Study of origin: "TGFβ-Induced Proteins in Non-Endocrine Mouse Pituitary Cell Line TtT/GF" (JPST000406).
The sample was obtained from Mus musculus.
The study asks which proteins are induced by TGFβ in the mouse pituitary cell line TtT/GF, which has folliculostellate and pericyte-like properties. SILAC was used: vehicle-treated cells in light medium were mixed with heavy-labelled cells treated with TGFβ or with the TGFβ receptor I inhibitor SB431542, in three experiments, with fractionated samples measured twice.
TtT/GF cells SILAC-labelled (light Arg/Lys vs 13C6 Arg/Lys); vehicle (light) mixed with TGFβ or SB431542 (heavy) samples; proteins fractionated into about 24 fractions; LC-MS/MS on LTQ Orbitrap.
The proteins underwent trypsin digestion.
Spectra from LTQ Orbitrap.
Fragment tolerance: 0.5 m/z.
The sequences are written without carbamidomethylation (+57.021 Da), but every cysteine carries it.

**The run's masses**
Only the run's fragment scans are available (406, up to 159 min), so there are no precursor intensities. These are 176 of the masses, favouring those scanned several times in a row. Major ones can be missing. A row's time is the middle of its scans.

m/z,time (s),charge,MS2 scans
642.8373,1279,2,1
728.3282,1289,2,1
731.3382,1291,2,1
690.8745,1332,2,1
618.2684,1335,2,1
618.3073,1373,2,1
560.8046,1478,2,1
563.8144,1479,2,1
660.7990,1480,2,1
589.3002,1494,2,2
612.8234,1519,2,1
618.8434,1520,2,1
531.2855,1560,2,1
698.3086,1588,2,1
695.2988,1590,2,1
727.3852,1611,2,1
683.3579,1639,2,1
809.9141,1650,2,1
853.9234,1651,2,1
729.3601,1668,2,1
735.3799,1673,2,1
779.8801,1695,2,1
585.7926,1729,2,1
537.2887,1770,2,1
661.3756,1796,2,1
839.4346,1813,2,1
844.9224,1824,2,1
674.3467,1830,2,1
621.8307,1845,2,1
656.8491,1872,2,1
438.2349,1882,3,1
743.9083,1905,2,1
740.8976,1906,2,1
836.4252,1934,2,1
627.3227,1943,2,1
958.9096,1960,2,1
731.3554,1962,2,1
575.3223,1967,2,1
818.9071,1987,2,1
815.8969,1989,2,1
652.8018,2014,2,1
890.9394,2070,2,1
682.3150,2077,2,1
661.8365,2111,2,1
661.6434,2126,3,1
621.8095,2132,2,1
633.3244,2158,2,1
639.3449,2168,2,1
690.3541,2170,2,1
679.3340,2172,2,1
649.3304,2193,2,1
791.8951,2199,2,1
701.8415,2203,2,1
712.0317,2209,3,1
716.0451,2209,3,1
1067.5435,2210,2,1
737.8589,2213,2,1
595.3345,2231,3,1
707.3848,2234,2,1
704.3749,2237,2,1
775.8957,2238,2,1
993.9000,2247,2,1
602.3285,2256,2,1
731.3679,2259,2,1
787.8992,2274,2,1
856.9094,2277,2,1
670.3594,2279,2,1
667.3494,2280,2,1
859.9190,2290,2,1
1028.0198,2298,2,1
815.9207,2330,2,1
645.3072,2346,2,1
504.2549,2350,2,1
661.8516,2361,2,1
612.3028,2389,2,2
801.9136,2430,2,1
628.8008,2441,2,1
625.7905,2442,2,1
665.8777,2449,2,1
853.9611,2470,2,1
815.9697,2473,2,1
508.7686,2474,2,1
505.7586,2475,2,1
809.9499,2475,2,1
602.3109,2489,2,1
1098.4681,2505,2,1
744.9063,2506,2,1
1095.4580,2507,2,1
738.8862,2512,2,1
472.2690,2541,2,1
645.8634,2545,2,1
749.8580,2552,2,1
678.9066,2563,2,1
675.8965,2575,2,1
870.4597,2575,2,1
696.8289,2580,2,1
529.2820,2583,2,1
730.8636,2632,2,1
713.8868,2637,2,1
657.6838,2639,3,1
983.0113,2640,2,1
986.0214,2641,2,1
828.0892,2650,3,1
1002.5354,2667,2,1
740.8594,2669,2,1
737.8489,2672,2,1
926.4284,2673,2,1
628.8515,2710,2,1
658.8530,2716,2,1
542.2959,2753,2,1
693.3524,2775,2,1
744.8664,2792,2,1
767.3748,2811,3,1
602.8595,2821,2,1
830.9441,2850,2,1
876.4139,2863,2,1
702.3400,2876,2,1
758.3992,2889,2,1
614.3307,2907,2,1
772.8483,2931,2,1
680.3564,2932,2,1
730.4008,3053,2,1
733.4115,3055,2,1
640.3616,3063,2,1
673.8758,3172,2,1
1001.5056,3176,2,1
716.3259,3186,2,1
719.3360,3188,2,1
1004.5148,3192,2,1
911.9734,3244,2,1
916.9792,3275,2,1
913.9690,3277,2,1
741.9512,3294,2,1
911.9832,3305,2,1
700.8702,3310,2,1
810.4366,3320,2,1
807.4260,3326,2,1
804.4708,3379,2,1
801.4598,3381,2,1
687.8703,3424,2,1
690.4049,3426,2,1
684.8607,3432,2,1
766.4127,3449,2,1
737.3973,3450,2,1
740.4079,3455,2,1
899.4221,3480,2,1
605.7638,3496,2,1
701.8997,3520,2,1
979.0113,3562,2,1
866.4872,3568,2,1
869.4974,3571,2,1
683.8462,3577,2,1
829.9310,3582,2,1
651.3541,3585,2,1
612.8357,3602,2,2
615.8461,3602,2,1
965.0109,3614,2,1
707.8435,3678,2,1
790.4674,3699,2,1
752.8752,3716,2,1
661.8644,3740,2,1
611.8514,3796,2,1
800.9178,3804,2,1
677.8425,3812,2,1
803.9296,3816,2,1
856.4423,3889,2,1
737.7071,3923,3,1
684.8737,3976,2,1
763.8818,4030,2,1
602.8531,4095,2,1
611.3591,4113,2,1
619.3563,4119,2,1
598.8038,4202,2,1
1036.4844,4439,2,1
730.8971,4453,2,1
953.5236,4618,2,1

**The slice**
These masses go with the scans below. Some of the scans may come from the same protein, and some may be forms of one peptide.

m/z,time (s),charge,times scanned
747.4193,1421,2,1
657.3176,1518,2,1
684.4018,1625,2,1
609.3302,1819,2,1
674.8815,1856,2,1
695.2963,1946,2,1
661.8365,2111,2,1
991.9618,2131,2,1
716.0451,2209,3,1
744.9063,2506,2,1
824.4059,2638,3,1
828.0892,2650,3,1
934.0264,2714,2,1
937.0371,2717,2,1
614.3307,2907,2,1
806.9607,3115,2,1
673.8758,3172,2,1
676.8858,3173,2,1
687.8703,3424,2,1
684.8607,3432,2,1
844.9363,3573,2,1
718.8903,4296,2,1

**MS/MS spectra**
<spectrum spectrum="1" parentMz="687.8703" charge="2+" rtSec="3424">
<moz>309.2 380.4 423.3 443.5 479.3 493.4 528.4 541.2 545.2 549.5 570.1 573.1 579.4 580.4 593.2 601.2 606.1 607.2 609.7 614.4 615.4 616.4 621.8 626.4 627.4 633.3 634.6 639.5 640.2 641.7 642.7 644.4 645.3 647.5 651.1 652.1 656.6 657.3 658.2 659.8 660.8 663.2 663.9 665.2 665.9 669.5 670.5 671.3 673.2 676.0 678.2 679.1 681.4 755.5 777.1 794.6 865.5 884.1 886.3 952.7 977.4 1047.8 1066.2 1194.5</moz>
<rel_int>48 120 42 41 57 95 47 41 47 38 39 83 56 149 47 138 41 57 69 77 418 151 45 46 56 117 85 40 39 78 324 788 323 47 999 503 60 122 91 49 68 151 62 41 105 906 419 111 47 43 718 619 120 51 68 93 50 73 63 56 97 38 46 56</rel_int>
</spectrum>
Assignment: STAYSALTSIAQR[Label:13C(6)]
Match confidence: high
Source protein: Cytosolic Fe-S cluster assembly factor NUBP2 (Nubp2, Q9R061)
Fragment annotation: {"309.2": "y2", "380.4": "y3", "423.3": "b4", "493.4": "y4", "580.4": "y5", "644.4": "y12^2", "681.4": "y6", "794.6": "y7", "952.7": "y9"}

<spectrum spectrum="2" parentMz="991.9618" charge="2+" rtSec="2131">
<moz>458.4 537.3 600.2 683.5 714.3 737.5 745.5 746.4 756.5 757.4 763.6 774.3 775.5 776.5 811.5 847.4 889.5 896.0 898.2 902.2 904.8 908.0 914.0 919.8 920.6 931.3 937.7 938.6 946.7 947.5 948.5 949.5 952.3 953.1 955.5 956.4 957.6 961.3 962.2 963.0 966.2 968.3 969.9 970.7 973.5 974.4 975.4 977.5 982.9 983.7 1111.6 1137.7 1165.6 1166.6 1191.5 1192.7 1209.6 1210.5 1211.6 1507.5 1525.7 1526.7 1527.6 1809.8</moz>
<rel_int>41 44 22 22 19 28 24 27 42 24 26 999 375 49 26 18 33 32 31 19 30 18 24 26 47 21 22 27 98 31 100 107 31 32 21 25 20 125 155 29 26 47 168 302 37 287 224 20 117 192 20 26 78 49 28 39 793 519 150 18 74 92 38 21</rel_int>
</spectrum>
Assignment: TSLRPQTFYDGSHCSAR
Match confidence: high
Source protein: S-methyl-5'-thioadenosine phosphorylase (Mtap, Q9CQ65)
Fragment annotation: {"458.4": "b4", "537.3": "b5-H2O", "600.2": "y10^2", "683.5": "b6", "763.6": "y13^2", "774.3": "y7", "775.5": "y7 13C", "898.2": "y15^2", "931.3": "b8", "982.9": "parent-H2O^2", "1191.5": "b10-H2O", "1192.7": "b10-NH3", "1209.6": "b10", "1210.5": "b10 13C", "1525.7": "y13"}

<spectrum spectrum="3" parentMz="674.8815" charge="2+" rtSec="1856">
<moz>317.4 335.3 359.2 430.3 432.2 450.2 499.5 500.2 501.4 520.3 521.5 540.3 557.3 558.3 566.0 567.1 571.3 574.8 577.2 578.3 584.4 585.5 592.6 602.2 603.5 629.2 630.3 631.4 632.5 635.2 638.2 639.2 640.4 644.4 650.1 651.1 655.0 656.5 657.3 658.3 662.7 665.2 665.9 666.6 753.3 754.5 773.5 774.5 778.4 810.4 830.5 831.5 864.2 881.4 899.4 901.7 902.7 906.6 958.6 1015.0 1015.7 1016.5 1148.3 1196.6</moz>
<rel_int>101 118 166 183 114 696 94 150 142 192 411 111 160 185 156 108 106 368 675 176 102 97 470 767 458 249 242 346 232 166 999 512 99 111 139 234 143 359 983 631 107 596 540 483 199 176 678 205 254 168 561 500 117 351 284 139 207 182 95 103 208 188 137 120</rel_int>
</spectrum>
Assignment: TVNQQSVAAPTVK[Label:13C(6)]
Match confidence: high
Source protein: Protein PRRC2C (Prrc2c, Q3TLH4)
Fragment annotation: {"432.2": "y4-H2O", "450.2": "y4", "521.5": "y5", "571.3": "b5", "574.8": "y11^2", "665.9": "parent-H2O^2", "778.4": "y8", "810.4": "b8-H2O", "881.4": "b9-H2O", "899.4": "b9", "906.6": "y9", "1196.6": "b12"}

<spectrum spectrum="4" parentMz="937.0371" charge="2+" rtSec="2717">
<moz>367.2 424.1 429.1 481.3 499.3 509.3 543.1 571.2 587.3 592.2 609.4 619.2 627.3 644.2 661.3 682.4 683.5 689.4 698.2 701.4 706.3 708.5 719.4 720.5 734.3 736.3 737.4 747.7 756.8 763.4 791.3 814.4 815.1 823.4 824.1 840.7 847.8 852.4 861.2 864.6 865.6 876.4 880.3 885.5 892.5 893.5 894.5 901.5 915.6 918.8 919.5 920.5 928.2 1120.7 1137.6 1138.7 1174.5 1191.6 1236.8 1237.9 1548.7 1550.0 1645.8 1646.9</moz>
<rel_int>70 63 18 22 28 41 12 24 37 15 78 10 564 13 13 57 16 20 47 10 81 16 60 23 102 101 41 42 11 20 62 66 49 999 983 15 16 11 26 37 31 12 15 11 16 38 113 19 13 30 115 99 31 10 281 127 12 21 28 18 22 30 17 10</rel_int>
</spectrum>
Assignment: NLPPSGAVPVTGTPPHVVK[Label:13C(6)]
Match confidence: high
Source protein: Ras GTPase-activating protein-binding protein 1 (G3bp1, P97855)
Fragment annotation: {"481.3": "a5", "509.3": "b5", "609.4": "a7", "682.4": "y6", "683.5": "y6 13C", "719.4": "b8-NH3", "720.5": "b8-NH3 13C", "736.3": "b8", "737.4": "b8 13C", "814.4": "y17-H2O^2", "823.4": "y17^2", "928.2": "parent-H2O^2", "1137.6": "y11", "1138.7": "y11 13C", "1191.6": "b13", "1236.8": "y12", "1237.9": "y12 13C", "1548.7": "y16"}

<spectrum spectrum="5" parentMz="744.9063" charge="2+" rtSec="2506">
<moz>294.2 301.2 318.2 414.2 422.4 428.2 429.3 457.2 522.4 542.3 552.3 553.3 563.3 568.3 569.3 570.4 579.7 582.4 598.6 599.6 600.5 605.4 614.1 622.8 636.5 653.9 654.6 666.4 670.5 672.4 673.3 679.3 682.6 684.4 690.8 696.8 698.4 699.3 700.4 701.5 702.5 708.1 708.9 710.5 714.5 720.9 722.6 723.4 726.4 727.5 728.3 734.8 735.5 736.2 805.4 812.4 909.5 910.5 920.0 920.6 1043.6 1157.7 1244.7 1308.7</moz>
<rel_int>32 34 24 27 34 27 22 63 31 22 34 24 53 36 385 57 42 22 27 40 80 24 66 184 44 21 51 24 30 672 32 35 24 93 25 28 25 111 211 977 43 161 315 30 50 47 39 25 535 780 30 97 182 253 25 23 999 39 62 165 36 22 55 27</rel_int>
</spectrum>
Assignment: MLSNK[Label:13C(6)]PQDFQIR[Label:13C(6)]
Match confidence: high
Source protein: Myoferlin (Myof, Q69ZN7)
Fragment annotation: {"294.2": "y2", "422.4": "y3", "428.2": "b4-H2O", "522.4": "y8^2", "563.3": "b5-NH3", "569.3": "y4", "570.4": "y4 13C", "622.8": "y10^2", "666.4": "y5-H2O", "684.4": "y5", "736.2": "parent-H2O^2", "805.4": "b7", "812.4": "y6", "909.5": "y7", "910.5": "y7 13C", "920.6": "b8", "1043.6": "y8", "1157.7": "y9", "1244.7": "y10", "1308.7": "b11"}

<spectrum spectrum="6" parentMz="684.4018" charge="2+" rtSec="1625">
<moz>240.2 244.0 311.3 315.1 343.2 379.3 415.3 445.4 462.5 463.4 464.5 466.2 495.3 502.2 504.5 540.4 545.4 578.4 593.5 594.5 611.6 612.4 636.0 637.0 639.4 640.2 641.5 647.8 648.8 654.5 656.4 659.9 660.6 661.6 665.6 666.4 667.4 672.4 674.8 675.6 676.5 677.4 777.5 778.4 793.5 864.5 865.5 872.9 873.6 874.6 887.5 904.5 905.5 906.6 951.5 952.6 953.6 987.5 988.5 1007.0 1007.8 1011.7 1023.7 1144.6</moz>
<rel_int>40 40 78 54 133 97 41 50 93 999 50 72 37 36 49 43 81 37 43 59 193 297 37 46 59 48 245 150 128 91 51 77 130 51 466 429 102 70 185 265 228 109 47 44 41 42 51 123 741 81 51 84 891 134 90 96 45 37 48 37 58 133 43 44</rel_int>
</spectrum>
Assignment: SSSVK[Label:13C(6)]PVVDPAAAK[Label:13C(6)]
Match confidence: high
Source protein: Anamorsin (Ciapin1, Q8WTY4)
Fragment annotation: {"244.0": "b3-H2O", "343.2": "b4-H2O", "445.4": "y5-H2O", "463.4": "y5", "464.5": "y5 13C", "495.3": "b5", "504.5": "y10^2", "578.4": "y6", "675.6": "parent-H2O^2", "873.6": "y9", "874.6": "y9 13C", "887.5": "b9-H2O", "905.5": "b9", "906.6": "b9 13C", "1007.8": "y10", "1144.6": "b12"}

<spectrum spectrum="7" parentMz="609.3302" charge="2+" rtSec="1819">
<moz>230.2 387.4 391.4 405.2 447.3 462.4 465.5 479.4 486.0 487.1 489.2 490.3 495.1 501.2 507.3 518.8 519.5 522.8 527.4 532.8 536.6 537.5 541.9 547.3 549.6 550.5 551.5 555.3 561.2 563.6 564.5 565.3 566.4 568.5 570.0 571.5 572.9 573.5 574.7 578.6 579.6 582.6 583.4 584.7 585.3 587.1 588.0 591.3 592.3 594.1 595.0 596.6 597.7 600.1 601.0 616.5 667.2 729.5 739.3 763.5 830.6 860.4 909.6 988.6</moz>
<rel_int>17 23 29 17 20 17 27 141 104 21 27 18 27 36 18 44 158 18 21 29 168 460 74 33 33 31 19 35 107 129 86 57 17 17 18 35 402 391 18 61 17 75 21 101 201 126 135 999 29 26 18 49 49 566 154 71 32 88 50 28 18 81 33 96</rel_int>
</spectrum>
Assignment: TQQMLHGLQR[Label:13C(6)]
Match confidence: high
Source protein: Double-strand-break repair protein rad21 homolog (Rad21, Q61550)
Fragment annotation: {"230.2": "b2", "479.4": "y4", "489.2": "b4", "519.5": "b9^2", "585.3": "b5-NH3", "600.1": "parent-H2O^2", "616.5": "y5", "729.5": "y6", "739.3": "b6", "860.4": "y7", "909.6": "b8", "988.6": "y8"}

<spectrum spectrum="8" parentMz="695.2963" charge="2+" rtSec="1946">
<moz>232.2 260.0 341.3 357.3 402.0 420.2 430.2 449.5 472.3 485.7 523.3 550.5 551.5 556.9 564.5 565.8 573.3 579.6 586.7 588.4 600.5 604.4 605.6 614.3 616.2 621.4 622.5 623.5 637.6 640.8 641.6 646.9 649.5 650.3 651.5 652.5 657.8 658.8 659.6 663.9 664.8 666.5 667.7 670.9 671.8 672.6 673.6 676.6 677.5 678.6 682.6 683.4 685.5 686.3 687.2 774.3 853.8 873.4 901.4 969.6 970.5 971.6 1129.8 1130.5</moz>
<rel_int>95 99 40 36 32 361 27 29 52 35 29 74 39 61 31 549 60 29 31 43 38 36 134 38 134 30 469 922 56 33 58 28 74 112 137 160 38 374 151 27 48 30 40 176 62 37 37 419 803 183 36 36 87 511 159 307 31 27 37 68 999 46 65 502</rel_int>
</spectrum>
Assignment: CVCPVSNTMCR[Label:13C(6)]
Match confidence: high
Source protein: EGF-containing fibulin-like extracellular matrix protein 1 (Efemp1, Q8BPB5)
Fragment annotation: {"232.2": "a2", "260.0": "b2", "341.3": "y2", "402.0": "b3-H2O", "420.2": "b3", "472.3": "y3", "485.7": "y8^2", "565.8": "y9^2", "573.3": "y4", "616.2": "b5", "686.3": "parent-H2O^2", "774.3": "y6", "873.4": "y7", "901.4": "b8-NH3", "970.5": "y8", "971.6": "y8 13C", "1130.5": "y9"}

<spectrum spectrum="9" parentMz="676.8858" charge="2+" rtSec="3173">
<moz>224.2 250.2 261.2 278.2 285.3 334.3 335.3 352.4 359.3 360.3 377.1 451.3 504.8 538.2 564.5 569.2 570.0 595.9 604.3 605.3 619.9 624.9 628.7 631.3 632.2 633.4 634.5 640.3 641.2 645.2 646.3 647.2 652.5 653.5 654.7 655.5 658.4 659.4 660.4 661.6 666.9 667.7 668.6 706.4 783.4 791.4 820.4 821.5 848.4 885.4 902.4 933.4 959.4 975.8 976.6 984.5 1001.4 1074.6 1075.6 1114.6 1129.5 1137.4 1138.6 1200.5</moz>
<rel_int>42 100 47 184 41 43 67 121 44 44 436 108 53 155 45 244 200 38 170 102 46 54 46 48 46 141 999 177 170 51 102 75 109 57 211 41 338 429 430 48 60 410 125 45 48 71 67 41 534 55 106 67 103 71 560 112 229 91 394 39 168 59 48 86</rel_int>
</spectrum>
Assignment: NYVQGINLVQAK[Label:13C(6)]
Match confidence: high
Source protein: Large ribosomal subunit protein bL12m (Mrpl12, Q9DB15)
Fragment annotation: {"224.2": "y2", "250.2": "a2", "261.2": "b2-NH3", "278.2": "b2", "334.3": "y3-H2O", "335.3": "y3-NH3", "352.4": "y3", "359.3": "b3-H2O", "377.1": "b3", "451.3": "y4", "538.2": "y10^2", "564.5": "y5", "619.9": "y11^2", "658.4": "b6-NH3", "667.7": "parent-H2O^2", "791.4": "y7", "848.4": "y8", "885.4": "b8-NH3", "902.4": "b8", "976.6": "y9", "984.5": "b9-NH3", "1001.4": "b9", "1075.6": "y10", "1129.5": "b10", "1200.5": "b11"}

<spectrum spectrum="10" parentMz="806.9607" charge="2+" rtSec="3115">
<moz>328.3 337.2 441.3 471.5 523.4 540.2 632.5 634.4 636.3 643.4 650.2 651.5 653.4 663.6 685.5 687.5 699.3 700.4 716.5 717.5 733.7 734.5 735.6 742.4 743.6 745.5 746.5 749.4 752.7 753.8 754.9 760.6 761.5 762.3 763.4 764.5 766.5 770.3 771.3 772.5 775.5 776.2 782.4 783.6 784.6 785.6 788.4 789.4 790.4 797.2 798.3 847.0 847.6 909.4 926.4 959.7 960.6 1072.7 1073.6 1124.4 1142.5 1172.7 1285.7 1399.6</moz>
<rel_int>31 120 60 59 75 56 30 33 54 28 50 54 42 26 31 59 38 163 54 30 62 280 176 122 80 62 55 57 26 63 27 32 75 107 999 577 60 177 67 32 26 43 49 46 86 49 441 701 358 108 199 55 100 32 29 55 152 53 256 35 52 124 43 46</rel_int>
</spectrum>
Assignment: NVNLVLLCSEK[Label:13C(6)]PSK[Label:13C(6)]
Match confidence: high
Source protein: Zinc finger RNA-binding protein (Zfr, O88532)
Fragment annotation: {"328.3": "b3", "337.2": "y3", "441.3": "b4", "471.5": "y4", "523.4": "b5-NH3", "540.2": "b5", "636.3": "b6-NH3", "643.4": "y11^2", "653.4": "b6", "687.5": "y6", "700.4": "y12^2", "749.4": "b7-NH3", "766.5": "b7", "798.3": "parent-H2O^2", "847.6": "y7", "909.4": "b8-NH3", "926.4": "b8", "960.6": "y8", "1073.6": "y9", "1142.5": "b10", "1172.7": "y10", "1285.7": "y11"}

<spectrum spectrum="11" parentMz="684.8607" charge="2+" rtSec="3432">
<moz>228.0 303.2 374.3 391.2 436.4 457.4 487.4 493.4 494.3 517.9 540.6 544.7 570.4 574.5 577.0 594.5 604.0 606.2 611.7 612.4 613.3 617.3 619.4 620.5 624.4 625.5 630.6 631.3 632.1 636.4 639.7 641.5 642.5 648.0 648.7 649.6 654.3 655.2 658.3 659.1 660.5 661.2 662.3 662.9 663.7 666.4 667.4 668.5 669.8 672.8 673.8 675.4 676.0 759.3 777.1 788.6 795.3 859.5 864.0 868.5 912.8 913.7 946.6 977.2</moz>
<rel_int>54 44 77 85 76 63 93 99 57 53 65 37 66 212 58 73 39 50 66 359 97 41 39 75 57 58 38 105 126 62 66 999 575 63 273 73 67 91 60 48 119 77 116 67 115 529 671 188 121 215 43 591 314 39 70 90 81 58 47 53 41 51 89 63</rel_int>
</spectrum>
Against scan 1, this peptide measures about 6.02 Da lighter. Moved by the same mass: scan 1's y2 to 303.2, y3 to 374.3, y4 to 487.4, y5 to 574.5, y6 to 675.4.
Assignment: STAYSALTSIAQR
Match confidence: high
Source protein: Cytosolic Fe-S cluster assembly factor NUBP2 (Nubp2, Q9R061)
Fragment annotation: {"303.2": "y2", "374.3": "y3", "487.4": "y4", "574.5": "y5", "641.5": "y12^2", "675.4": "y6", "676.0": "parent-H2O^2", "788.6": "y7", "795.3": "b8", "859.5": "y8", "946.6": "y9"}

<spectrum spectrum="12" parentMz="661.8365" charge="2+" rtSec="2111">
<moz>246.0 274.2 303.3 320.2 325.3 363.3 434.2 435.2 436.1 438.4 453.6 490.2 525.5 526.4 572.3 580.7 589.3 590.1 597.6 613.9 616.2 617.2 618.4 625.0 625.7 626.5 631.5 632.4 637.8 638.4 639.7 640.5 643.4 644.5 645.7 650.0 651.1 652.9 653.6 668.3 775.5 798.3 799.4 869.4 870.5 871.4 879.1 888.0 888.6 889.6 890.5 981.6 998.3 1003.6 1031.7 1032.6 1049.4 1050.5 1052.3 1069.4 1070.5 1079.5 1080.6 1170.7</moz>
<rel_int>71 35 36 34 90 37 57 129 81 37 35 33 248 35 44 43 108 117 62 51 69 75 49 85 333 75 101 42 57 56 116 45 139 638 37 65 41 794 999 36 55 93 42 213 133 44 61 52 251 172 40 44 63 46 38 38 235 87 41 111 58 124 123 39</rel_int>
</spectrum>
Assignment: CICNHLSLATK[Label:13C(6)]
Match confidence: high
Source protein: Secernin-1 (Scrn1, Q9CZC8)
Fragment annotation: {"274.2": "b2", "325.3": "y3", "434.2": "b3", "438.4": "y4", "525.5": "y5 or y9^2", "638.4": "y6", "652.9": "parent-H2O^2", "668.3": "b5-NH3", "775.5": "y7", "798.3": "b6", "799.4": "b6 13C", "981.6": "b8-NH3", "998.3": "b8", "1032.6": "y9-NH3", "1049.4": "y9", "1050.5": "y9 13C", "1052.3": "b9-NH3", "1069.4": "b9", "1070.5": "b9 13C", "1170.7": "b10"}

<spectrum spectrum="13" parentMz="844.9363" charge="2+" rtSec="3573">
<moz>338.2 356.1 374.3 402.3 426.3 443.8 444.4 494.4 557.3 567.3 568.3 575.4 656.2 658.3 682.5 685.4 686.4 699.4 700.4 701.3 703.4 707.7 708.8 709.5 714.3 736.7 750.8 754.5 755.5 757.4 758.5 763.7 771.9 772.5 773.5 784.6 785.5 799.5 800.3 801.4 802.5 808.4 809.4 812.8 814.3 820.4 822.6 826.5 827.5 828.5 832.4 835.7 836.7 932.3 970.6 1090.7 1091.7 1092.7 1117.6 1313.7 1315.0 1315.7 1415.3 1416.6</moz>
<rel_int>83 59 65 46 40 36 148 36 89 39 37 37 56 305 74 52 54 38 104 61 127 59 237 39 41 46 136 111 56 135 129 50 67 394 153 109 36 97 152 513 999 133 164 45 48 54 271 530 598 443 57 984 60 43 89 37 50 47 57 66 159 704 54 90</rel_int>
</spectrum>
Assignment: STGGAPTFNVTVTMTAK[Label:13C(6)]
Match confidence: high
Source protein: Profilin-1 (Pfn1, P62962)
Fragment annotation: {"356.1": "b5-H2O", "374.3": "b5", "557.3": "y5", "656.2": "y6", "658.3": "y12^2", "750.8": "y15^2", "757.4": "y7", "801.4": "y16^2", "835.7": "parent-H2O^2", "932.3": "b10", "970.6": "y9", "1117.6": "y10", "1315.7": "y12"}

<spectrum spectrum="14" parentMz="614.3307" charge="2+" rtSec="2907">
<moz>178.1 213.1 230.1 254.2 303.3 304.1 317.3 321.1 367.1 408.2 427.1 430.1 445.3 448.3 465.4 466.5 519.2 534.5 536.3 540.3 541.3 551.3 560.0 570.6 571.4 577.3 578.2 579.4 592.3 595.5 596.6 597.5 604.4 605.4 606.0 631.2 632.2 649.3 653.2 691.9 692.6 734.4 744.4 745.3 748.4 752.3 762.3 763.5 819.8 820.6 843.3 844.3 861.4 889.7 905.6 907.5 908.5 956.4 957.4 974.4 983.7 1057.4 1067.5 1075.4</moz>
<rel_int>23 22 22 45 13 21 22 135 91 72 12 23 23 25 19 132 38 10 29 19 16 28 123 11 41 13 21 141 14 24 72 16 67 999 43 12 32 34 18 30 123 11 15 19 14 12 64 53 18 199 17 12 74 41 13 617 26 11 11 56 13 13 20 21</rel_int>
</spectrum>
Assignment: CCSGAIIVLTK[Label:13C(6)]
Match confidence: high
Source protein: Pyruvate kinase PKM (Pkm, P52480)
Fragment annotation: {"254.2": "y2", "321.1": "b2", "367.1": "y3", "408.2": "b3", "466.5": "y4", "536.3": "b5", "579.4": "y5", "605.4": "parent-H2O^2", "649.3": "b6", "692.6": "y6", "762.3": "b7", "820.6": "y8", "861.4": "b8", "889.7": "y9-H2O", "907.5": "y9", "908.5": "y9 13C", "974.4": "b9", "1067.5": "y10", "1075.4": "b10"}

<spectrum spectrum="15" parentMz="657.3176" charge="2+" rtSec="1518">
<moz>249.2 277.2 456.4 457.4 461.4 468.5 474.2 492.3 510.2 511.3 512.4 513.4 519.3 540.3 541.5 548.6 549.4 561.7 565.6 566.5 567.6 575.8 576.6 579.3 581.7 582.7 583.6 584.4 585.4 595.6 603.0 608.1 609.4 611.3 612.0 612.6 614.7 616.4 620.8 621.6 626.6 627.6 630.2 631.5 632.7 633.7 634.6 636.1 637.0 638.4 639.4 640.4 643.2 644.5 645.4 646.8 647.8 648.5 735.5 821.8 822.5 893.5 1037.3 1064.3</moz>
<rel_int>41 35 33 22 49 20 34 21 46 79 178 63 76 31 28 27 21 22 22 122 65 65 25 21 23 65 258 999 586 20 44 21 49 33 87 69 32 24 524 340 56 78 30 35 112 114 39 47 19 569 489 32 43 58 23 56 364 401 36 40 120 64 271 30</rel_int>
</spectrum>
Assignment: YLGSASNCPNPK[Label:13C(6)]
Match confidence: high
Source protein: Leucine-rich repeat-containing protein 58 (Lrrc58, Q3UGP9)
Fragment annotation: {"249.2": "a2", "277.2": "b2", "461.4": "y4", "474.2": "b5-H2O", "492.3": "b5", "579.3": "b6", "648.5": "parent-H2O^2", "735.5": "y6", "822.5": "y7", "893.5": "y8", "1037.3": "y10"}

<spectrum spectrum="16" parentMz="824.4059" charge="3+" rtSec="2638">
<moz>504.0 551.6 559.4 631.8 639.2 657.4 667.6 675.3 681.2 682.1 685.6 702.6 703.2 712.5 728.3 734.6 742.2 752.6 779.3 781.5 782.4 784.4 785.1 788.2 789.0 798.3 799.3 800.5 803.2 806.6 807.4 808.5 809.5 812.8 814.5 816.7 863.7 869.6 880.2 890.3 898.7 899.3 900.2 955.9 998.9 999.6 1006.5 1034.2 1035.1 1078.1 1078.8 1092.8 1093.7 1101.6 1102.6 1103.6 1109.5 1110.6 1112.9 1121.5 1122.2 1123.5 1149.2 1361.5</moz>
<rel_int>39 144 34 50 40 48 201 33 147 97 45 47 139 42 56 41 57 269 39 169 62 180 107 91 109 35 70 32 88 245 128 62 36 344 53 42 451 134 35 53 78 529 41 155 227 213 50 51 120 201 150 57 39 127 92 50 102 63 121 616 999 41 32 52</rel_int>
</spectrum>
Assignment: TQSSASLAASYAAQQHPQAAASYR[Label:13C(6)]
Match confidence: high
Source protein: RNA-binding protein 14 (Rbm14, Q8C2Q3)
Fragment annotation: {"657.4": "b7-H2O", "667.6": "y12^2", "675.3": "b7", "703.2": "y13^2", "728.3": "b8-H2O", "784.4": "y14^2", "799.3": "b9-H2O", "800.5": "b9-H2O 13C", "863.7": "y16^2", "869.6": "y8", "899.3": "y17^2", "955.9": "y18^2", "998.9": "y19^2", "1006.5": "y9", "1078.1": "y21^2", "1121.5": "y22^2"}

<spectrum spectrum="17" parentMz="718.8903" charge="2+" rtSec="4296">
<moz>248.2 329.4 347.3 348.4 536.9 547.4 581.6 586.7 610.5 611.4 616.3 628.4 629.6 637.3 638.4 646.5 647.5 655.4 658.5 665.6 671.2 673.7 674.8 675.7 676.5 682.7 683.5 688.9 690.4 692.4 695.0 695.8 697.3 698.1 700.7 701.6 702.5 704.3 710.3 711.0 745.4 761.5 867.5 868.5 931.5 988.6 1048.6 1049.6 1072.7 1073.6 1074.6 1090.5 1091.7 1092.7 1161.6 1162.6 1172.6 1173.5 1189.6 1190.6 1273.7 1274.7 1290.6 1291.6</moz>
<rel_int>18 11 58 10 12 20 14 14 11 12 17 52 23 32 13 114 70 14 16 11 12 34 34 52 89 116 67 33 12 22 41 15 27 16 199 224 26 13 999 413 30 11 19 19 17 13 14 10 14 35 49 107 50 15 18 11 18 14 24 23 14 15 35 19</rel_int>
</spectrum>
Assignment: QFLFRPWDVTK
Match confidence: medium
Source protein: Ubiquitin-like modifier-activating enzyme 1 (Uba1, Q02053), if the peptide is right
Fragment annotation: {"347.3": "y3", "692.4": "b5", "710.3": "parent-H2O^2", "745.4": "y6", "1073.6": "b8-NH3", "1090.5": "b8", "1091.7": "b8 13C", "1189.6": "b9", "1190.6": "b9 13C"}

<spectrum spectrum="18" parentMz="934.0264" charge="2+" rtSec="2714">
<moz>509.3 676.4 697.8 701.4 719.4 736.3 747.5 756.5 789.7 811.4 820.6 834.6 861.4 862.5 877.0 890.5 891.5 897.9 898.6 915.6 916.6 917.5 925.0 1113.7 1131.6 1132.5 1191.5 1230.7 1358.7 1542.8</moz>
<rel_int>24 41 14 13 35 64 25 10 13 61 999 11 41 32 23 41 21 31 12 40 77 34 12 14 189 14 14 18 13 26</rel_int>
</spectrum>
Relative to scan 4, the neutral mass is about 6.02 Da lighter. The peaks in common include scan 4's b5, b8 and b13. Moved by the same mass, divided by the ion's charge: that scan's y6 to 676.4, y11 to 1131.6, y16 to 1542.8, y17^2 to 820.6.
Assignment: NLPPSGAVPVTGTPPHVVK
Match confidence: high
Source protein: Ras GTPase-activating protein-binding protein 1 (G3bp1, P97855)
Fragment annotation: {"509.3": "b5", "676.4": "y6", "719.4": "b8-NH3", "736.3": "b8", "820.6": "y17^2", "877.0": "y18^2", "1131.6": "y11", "1132.5": "y11 13C", "1191.5": "b13", "1542.8": "y16"}

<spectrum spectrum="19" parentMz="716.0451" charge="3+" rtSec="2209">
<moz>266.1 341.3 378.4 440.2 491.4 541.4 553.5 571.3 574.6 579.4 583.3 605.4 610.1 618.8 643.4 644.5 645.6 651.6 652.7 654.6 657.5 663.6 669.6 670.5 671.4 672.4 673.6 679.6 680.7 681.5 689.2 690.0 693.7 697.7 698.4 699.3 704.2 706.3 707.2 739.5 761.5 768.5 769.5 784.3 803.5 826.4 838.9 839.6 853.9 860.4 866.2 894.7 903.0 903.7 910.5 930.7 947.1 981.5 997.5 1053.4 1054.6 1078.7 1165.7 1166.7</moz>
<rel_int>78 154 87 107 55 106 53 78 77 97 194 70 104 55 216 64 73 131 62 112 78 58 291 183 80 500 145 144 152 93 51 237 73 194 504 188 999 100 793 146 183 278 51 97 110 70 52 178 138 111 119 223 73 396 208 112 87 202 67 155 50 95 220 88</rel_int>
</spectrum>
Assignment: TGQEYK[Label:13C(6)]PGNPSAAAVQTVSTK[Label:13C(6)]
Match confidence: high
Source protein: Bifunctional glutamate/proline--tRNA ligase (Eprs1, Q8CGC7)
Fragment annotation: {"341.3": "y3", "440.2": "y4", "541.4": "y5", "579.4": "b5", "583.3": "y12^2 or b11^2", "610.1": "b12-H2O^2", "618.8": "b12^2", "645.6": "b13-H2O^2", "654.6": "b13^2", "663.6": "y19^3", "690.0": "b14^2", "739.5": "b15^2", "768.5": "y7", "769.5": "y7 13C", "803.5": "b16^2", "839.6": "y8", "853.9": "b17^2", "866.2": "y17^2", "894.7": "b18-H2O^2", "903.7": "b18^2", "910.5": "y9", "930.7": "y18^2", "947.1": "b19^2", "981.5": "b9", "997.5": "b20^2", "1078.7": "b10", "1165.7": "b11 or y12"}

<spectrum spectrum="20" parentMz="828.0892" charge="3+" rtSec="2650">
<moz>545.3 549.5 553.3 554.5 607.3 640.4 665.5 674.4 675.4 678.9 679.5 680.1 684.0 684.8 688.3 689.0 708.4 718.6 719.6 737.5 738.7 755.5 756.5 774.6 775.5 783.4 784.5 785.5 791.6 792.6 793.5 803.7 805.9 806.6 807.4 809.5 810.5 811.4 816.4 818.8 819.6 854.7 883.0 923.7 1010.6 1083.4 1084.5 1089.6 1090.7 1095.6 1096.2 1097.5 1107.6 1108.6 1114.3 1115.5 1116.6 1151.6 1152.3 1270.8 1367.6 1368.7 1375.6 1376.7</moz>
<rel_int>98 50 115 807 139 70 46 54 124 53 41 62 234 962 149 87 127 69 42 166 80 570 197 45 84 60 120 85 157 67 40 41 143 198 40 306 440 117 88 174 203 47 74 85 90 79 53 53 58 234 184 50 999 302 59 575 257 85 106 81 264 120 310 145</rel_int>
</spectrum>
Assignment: TGK[Label:13C(6)]PEAQGGPWPYPSSQTQQAVR[Label:13C(6)]
Match confidence: high
Source protein: Disabled homolog 2 (Dab2, P98078)
Fragment annotation: {"554.5": "y10^2", "607.3": "y5", "675.4": "y12-H2O^2", "684.8": "y12^2", "688.3": "b13^2", "708.4": "y6", "775.5": "y21^3 or b8", "883.0": "y16^2", "1089.6": "y10-H2O", "1095.6": "y20^2", "1097.5": "b11-H2O", "1107.6": "y10", "1108.6": "y10 13C", "1115.5": "b11", "1116.6": "b11 13C", "1151.6": "b22^2", "1367.6": "y12", "1368.7": "y12 13C", "1375.6": "b13", "1376.7": "b13 13C"}

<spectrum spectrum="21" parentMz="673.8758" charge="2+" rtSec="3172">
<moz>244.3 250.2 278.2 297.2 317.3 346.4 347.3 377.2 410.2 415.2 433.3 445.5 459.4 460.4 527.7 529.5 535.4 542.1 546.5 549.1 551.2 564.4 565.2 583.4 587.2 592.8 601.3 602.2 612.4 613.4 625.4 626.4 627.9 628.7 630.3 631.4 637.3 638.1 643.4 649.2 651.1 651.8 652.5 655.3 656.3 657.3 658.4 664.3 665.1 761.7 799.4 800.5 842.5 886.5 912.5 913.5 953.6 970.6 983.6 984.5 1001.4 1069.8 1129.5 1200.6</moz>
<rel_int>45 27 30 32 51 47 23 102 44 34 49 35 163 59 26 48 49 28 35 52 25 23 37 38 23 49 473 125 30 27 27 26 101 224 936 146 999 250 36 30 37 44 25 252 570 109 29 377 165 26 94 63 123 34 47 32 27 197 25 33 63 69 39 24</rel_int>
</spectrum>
Against scan 9, the neutral mass is about 6.02 Da lighter. Shared peaks include scan 9's b2, b3, b10 and b11. Moved by the same mass, divided by the ion's charge: scan 9's y8 to 842.5, y9 to 970.6, y10 to 1069.8, y10^2 to 535.4.
Assignment: NYVQGINLVQAK
Match confidence: high
Source protein: Large ribosomal subunit protein bL12m (Mrpl12, Q9DB15)
Fragment annotation: {"250.2": "a2", "278.2": "b2", "377.2": "b3", "535.4": "y10^2", "655.3": "y6-NH3", "842.5": "y8", "953.6": "y9-NH3", "970.6": "y9", "983.6": "b9-H2O", "984.5": "b9-NH3", "1069.8": "y10", "1129.5": "b10", "1200.6": "b11"}

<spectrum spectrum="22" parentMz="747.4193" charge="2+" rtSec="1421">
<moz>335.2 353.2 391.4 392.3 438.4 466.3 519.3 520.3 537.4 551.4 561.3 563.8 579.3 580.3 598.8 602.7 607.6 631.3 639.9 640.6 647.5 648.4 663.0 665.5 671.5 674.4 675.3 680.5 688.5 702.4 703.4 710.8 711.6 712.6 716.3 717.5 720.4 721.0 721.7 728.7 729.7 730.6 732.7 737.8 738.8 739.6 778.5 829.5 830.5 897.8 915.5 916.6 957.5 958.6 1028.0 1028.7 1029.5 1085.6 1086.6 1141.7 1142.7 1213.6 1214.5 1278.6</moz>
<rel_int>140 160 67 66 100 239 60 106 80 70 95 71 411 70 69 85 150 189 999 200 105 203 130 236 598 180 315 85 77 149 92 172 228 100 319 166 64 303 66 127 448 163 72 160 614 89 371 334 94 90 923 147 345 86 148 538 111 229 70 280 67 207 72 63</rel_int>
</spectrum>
Assignment: SQHLLHLQQQQK[Label:13C(6)]
Match confidence: high
Source protein: mRNA decay activator protein ZFP36L2 (Zfp36l2, P23949)
Fragment annotation: {"335.2": "b3-H2O", "353.2": "b3", "466.3": "b4", "519.3": "y4-H2O", "520.3": "y4-NH3", "537.4": "y4", "551.4": "a5", "561.3": "b5-H2O", "579.3": "b5", "580.3": "b5 13C", "607.6": "b10^2", "639.9": "y10^2", "648.4": "y5-NH3", "665.5": "y5", "671.5": "b11^2", "688.5": "a6", "716.3": "b6", "717.5": "b6 13C", "738.8": "parent-H2O^2", "778.5": "y6", "829.5": "b7", "830.5": "b7 13C", "915.5": "y7", "916.6": "y7 13C", "957.5": "b8", "958.6": "b8 13C", "1028.7": "y8", "1029.5": "y8 13C", "1085.6": "b9", "1086.6": "b9 13C", "1141.7": "y9", "1142.7": "y9 13C", "1213.6": "b10", "1214.5": "b10 13C", "1278.6": "y10"}

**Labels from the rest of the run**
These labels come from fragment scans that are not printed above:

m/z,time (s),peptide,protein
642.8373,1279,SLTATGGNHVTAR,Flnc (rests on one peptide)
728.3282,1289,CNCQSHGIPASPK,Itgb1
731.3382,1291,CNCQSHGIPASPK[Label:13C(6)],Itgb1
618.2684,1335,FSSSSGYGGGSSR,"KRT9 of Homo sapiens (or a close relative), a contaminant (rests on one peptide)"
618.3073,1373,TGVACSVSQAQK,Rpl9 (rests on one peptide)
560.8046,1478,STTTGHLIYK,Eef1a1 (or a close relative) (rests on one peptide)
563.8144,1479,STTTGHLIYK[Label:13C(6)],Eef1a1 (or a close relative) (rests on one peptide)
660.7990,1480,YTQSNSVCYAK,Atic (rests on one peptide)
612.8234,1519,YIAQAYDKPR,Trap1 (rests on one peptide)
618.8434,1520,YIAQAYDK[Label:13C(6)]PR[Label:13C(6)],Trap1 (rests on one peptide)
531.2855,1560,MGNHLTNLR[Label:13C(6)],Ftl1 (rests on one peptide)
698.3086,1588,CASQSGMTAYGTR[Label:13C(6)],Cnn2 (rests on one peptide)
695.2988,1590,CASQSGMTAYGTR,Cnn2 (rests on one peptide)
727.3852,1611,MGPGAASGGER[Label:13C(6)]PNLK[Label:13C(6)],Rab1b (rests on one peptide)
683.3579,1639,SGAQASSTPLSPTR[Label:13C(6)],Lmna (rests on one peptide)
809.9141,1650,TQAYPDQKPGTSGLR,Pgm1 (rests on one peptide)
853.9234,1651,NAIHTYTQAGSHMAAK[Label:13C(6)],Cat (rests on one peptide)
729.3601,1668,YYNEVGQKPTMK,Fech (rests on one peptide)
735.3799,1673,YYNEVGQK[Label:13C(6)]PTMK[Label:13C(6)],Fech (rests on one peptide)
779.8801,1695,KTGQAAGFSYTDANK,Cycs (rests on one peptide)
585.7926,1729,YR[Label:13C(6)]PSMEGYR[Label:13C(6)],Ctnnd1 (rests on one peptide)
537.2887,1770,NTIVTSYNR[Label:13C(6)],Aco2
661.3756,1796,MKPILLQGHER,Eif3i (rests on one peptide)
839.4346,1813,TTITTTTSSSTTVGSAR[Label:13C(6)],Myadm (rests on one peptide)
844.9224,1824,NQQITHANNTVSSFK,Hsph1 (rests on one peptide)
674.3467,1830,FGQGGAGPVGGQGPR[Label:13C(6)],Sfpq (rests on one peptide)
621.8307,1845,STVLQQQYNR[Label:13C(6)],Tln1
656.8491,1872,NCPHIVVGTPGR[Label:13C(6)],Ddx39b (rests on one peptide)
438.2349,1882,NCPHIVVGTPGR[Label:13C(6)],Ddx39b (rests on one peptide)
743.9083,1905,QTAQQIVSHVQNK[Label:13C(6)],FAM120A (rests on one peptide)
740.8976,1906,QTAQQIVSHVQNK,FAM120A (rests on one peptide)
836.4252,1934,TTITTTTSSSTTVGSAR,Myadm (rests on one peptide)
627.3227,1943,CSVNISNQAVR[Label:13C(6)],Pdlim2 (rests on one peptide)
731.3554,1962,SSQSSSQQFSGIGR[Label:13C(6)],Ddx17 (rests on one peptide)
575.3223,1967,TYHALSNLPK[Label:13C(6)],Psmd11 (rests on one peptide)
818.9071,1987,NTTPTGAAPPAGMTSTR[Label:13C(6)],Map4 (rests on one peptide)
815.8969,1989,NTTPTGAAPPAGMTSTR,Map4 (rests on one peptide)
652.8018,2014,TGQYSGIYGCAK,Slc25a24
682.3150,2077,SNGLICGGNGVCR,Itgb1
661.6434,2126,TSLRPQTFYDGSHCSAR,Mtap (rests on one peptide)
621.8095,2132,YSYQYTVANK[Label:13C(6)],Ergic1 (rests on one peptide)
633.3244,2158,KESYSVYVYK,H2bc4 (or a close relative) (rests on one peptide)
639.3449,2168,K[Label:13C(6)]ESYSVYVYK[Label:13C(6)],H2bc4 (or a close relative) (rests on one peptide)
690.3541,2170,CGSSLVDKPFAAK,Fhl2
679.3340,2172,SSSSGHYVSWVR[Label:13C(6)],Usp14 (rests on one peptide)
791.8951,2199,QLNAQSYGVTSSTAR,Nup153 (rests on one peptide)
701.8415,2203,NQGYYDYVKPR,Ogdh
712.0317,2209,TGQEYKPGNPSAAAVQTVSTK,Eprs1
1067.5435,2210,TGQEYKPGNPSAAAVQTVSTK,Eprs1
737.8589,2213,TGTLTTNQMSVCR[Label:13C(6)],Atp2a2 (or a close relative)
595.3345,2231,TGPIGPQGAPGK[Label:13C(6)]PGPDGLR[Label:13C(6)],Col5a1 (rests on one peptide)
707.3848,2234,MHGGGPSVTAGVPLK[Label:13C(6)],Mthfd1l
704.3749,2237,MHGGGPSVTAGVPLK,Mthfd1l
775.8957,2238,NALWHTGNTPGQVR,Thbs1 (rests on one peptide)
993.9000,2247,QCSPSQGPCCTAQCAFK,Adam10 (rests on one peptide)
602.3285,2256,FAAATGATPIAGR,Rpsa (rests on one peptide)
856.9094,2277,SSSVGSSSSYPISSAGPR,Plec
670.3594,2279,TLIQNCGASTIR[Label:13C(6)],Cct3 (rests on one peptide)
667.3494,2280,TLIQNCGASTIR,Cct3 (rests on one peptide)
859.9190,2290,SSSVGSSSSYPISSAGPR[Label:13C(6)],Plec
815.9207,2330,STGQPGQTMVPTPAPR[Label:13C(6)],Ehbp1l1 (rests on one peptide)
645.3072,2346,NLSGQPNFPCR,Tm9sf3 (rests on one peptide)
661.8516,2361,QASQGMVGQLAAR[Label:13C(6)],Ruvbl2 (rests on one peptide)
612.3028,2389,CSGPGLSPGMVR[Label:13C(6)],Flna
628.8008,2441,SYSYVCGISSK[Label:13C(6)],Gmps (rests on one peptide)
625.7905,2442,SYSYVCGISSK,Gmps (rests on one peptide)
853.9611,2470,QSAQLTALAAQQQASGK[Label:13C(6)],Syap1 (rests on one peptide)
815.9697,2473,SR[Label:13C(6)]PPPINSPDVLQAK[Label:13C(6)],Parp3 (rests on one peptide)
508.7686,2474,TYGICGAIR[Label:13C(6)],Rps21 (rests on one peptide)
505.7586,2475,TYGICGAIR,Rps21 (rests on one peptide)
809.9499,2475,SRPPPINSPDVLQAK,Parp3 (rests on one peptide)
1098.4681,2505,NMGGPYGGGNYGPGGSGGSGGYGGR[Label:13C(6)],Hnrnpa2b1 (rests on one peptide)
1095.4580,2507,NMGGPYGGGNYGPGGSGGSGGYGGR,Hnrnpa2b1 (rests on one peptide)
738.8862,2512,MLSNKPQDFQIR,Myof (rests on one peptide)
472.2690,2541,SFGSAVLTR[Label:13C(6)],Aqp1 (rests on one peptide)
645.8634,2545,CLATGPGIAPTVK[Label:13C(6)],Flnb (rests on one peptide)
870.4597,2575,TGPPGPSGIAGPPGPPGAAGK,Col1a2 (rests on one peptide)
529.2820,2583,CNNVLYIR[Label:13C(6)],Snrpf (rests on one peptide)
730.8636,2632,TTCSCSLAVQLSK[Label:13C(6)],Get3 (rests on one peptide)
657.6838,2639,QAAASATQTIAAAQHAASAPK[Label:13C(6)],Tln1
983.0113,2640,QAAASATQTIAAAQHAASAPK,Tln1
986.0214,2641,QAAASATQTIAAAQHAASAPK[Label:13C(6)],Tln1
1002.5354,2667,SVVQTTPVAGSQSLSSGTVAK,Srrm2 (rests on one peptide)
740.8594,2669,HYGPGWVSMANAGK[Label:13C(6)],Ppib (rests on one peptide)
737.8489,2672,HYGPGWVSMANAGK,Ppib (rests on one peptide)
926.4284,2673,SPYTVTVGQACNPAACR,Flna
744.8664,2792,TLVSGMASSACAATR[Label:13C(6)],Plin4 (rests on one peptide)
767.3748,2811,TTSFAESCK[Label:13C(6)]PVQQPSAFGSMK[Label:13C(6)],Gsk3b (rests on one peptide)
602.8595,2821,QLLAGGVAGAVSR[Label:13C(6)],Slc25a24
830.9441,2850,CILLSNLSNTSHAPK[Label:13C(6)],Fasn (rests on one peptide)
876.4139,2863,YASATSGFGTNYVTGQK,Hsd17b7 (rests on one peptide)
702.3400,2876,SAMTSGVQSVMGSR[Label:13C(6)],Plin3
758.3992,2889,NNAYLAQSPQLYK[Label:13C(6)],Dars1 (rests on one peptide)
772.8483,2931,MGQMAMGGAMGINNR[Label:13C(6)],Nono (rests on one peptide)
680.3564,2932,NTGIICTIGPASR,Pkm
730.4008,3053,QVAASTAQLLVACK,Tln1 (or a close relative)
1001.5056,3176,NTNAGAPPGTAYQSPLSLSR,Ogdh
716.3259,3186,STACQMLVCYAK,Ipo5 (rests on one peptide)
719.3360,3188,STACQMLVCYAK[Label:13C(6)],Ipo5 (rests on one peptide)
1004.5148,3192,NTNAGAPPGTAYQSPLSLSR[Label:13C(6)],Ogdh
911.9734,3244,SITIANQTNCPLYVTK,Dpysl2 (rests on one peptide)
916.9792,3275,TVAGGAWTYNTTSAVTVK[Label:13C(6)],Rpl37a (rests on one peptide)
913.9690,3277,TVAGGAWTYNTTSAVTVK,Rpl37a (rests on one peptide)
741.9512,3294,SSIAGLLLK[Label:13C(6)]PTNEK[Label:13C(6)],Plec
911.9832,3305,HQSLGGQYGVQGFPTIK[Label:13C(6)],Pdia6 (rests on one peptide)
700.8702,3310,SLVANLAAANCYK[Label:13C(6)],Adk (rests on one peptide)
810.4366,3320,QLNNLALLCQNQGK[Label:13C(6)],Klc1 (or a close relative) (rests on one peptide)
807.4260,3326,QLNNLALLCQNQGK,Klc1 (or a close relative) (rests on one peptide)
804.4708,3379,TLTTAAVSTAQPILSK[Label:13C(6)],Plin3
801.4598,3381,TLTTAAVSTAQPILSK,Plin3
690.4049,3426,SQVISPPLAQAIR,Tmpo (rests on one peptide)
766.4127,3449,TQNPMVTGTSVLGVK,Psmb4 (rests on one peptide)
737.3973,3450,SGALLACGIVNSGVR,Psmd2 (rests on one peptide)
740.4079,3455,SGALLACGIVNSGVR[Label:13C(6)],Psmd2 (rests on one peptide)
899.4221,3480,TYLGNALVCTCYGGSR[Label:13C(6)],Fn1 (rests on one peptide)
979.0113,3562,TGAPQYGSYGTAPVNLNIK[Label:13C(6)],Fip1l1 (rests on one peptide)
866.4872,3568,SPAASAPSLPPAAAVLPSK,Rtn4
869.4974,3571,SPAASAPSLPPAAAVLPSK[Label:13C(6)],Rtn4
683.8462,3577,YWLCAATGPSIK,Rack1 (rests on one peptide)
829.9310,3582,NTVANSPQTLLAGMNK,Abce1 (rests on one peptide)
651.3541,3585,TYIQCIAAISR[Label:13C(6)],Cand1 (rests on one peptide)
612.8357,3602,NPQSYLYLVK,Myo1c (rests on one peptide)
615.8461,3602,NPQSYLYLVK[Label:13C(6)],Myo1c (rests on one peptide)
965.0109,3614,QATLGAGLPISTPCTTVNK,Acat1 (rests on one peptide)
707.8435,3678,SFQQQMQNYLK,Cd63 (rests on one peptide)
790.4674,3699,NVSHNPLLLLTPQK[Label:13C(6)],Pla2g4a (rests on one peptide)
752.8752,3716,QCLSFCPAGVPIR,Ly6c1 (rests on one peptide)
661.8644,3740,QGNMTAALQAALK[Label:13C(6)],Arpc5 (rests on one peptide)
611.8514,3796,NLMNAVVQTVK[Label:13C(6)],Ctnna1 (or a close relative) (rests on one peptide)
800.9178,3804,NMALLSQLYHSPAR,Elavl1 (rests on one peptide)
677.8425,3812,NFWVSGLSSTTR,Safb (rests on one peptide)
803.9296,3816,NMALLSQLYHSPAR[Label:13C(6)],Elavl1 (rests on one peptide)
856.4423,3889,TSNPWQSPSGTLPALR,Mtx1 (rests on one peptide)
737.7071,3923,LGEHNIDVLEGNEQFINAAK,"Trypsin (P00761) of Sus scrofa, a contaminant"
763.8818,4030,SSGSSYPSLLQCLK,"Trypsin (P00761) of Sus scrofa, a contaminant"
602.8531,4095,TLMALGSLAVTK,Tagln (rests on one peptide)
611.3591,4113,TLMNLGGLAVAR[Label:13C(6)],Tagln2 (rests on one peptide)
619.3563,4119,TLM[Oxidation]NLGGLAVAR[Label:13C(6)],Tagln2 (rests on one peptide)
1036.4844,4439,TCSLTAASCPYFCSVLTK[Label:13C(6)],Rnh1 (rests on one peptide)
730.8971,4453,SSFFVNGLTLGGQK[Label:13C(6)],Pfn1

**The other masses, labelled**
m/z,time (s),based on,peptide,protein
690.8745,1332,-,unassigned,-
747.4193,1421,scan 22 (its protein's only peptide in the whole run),SQHLLHLQQQQK[Label:13C(6)],Zfp36l2 (rests on one peptide)
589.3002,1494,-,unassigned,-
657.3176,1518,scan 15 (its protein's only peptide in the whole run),YLGSASNCPNPK[Label:13C(6)],Lrrc58 (rests on one peptide)
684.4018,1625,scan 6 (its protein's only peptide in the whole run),SSSVK[Label:13C(6)]PVVDPAAAK[Label:13C(6)],Ciapin1 (rests on one peptide)
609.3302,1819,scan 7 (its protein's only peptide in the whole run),TQQMLHGLQR[Label:13C(6)],Rad21 (rests on one peptide)
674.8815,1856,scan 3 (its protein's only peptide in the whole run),TVNQQSVAAPTVK[Label:13C(6)],Prrc2c (rests on one peptide)
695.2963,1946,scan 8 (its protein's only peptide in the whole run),CVCPVSNTMCR[Label:13C(6)],Efemp1 (rests on one peptide)
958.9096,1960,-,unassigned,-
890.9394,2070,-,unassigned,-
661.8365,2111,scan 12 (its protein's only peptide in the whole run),CICNHLSLATK[Label:13C(6)],Scrn1 (rests on one peptide)
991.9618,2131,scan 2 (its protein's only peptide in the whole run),TSLRPQTFYDGSHCSAR,Mtap (rests on one peptide)
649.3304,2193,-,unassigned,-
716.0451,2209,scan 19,TGQEYK[Label:13C(6)]PGNPSAAAVQTVSTK[Label:13C(6)],Eprs1
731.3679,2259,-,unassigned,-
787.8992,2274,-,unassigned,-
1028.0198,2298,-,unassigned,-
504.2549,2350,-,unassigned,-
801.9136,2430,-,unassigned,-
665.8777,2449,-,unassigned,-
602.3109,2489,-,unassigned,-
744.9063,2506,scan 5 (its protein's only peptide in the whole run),MLSNK[Label:13C(6)]PQDFQIR[Label:13C(6)],Myof (rests on one peptide)
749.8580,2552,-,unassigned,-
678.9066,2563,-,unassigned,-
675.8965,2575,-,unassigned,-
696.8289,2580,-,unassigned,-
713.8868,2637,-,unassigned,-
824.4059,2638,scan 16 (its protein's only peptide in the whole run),TQSSASLAASYAAQQHPQAAASYR[Label:13C(6)],Rbm14 (rests on one peptide)
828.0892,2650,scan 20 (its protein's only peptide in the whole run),TGK[Label:13C(6)]PEAQGGPWPYPSSQTQQAVR[Label:13C(6)],Dab2 (rests on one peptide)
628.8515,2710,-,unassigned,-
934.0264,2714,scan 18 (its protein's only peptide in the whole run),NLPPSGAVPVTGTPPHVVK,G3bp1 (rests on one peptide)
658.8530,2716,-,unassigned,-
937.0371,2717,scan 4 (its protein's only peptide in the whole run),NLPPSGAVPVTGTPPHVVK[Label:13C(6)],G3bp1 (rests on one peptide)
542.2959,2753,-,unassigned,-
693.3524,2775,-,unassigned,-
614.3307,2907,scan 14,CCSGAIIVLTK[Label:13C(6)],Pkm
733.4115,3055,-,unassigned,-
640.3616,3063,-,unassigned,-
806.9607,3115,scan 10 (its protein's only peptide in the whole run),NVNLVLLCSEK[Label:13C(6)]PSK[Label:13C(6)],Zfr (rests on one peptide)
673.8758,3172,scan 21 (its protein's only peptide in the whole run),NYVQGINLVQAK,Mrpl12 (rests on one peptide)
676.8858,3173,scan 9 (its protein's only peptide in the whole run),NYVQGINLVQAK[Label:13C(6)],Mrpl12 (rests on one peptide)
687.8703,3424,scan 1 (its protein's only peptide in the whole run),STAYSALTSIAQR[Label:13C(6)],Nubp2 (rests on one peptide)
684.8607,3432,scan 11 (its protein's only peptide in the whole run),STAYSALTSIAQR,Nubp2 (rests on one peptide)
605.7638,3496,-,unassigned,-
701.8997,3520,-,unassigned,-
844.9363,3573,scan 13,STGGAPTFNVTVTMTAK[Label:13C(6)],Pfn1
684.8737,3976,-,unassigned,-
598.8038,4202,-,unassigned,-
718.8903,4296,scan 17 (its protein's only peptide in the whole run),QFLFRPWDVTK (uncertain),"Uba1, if the peptide is right (rests on one peptide)"
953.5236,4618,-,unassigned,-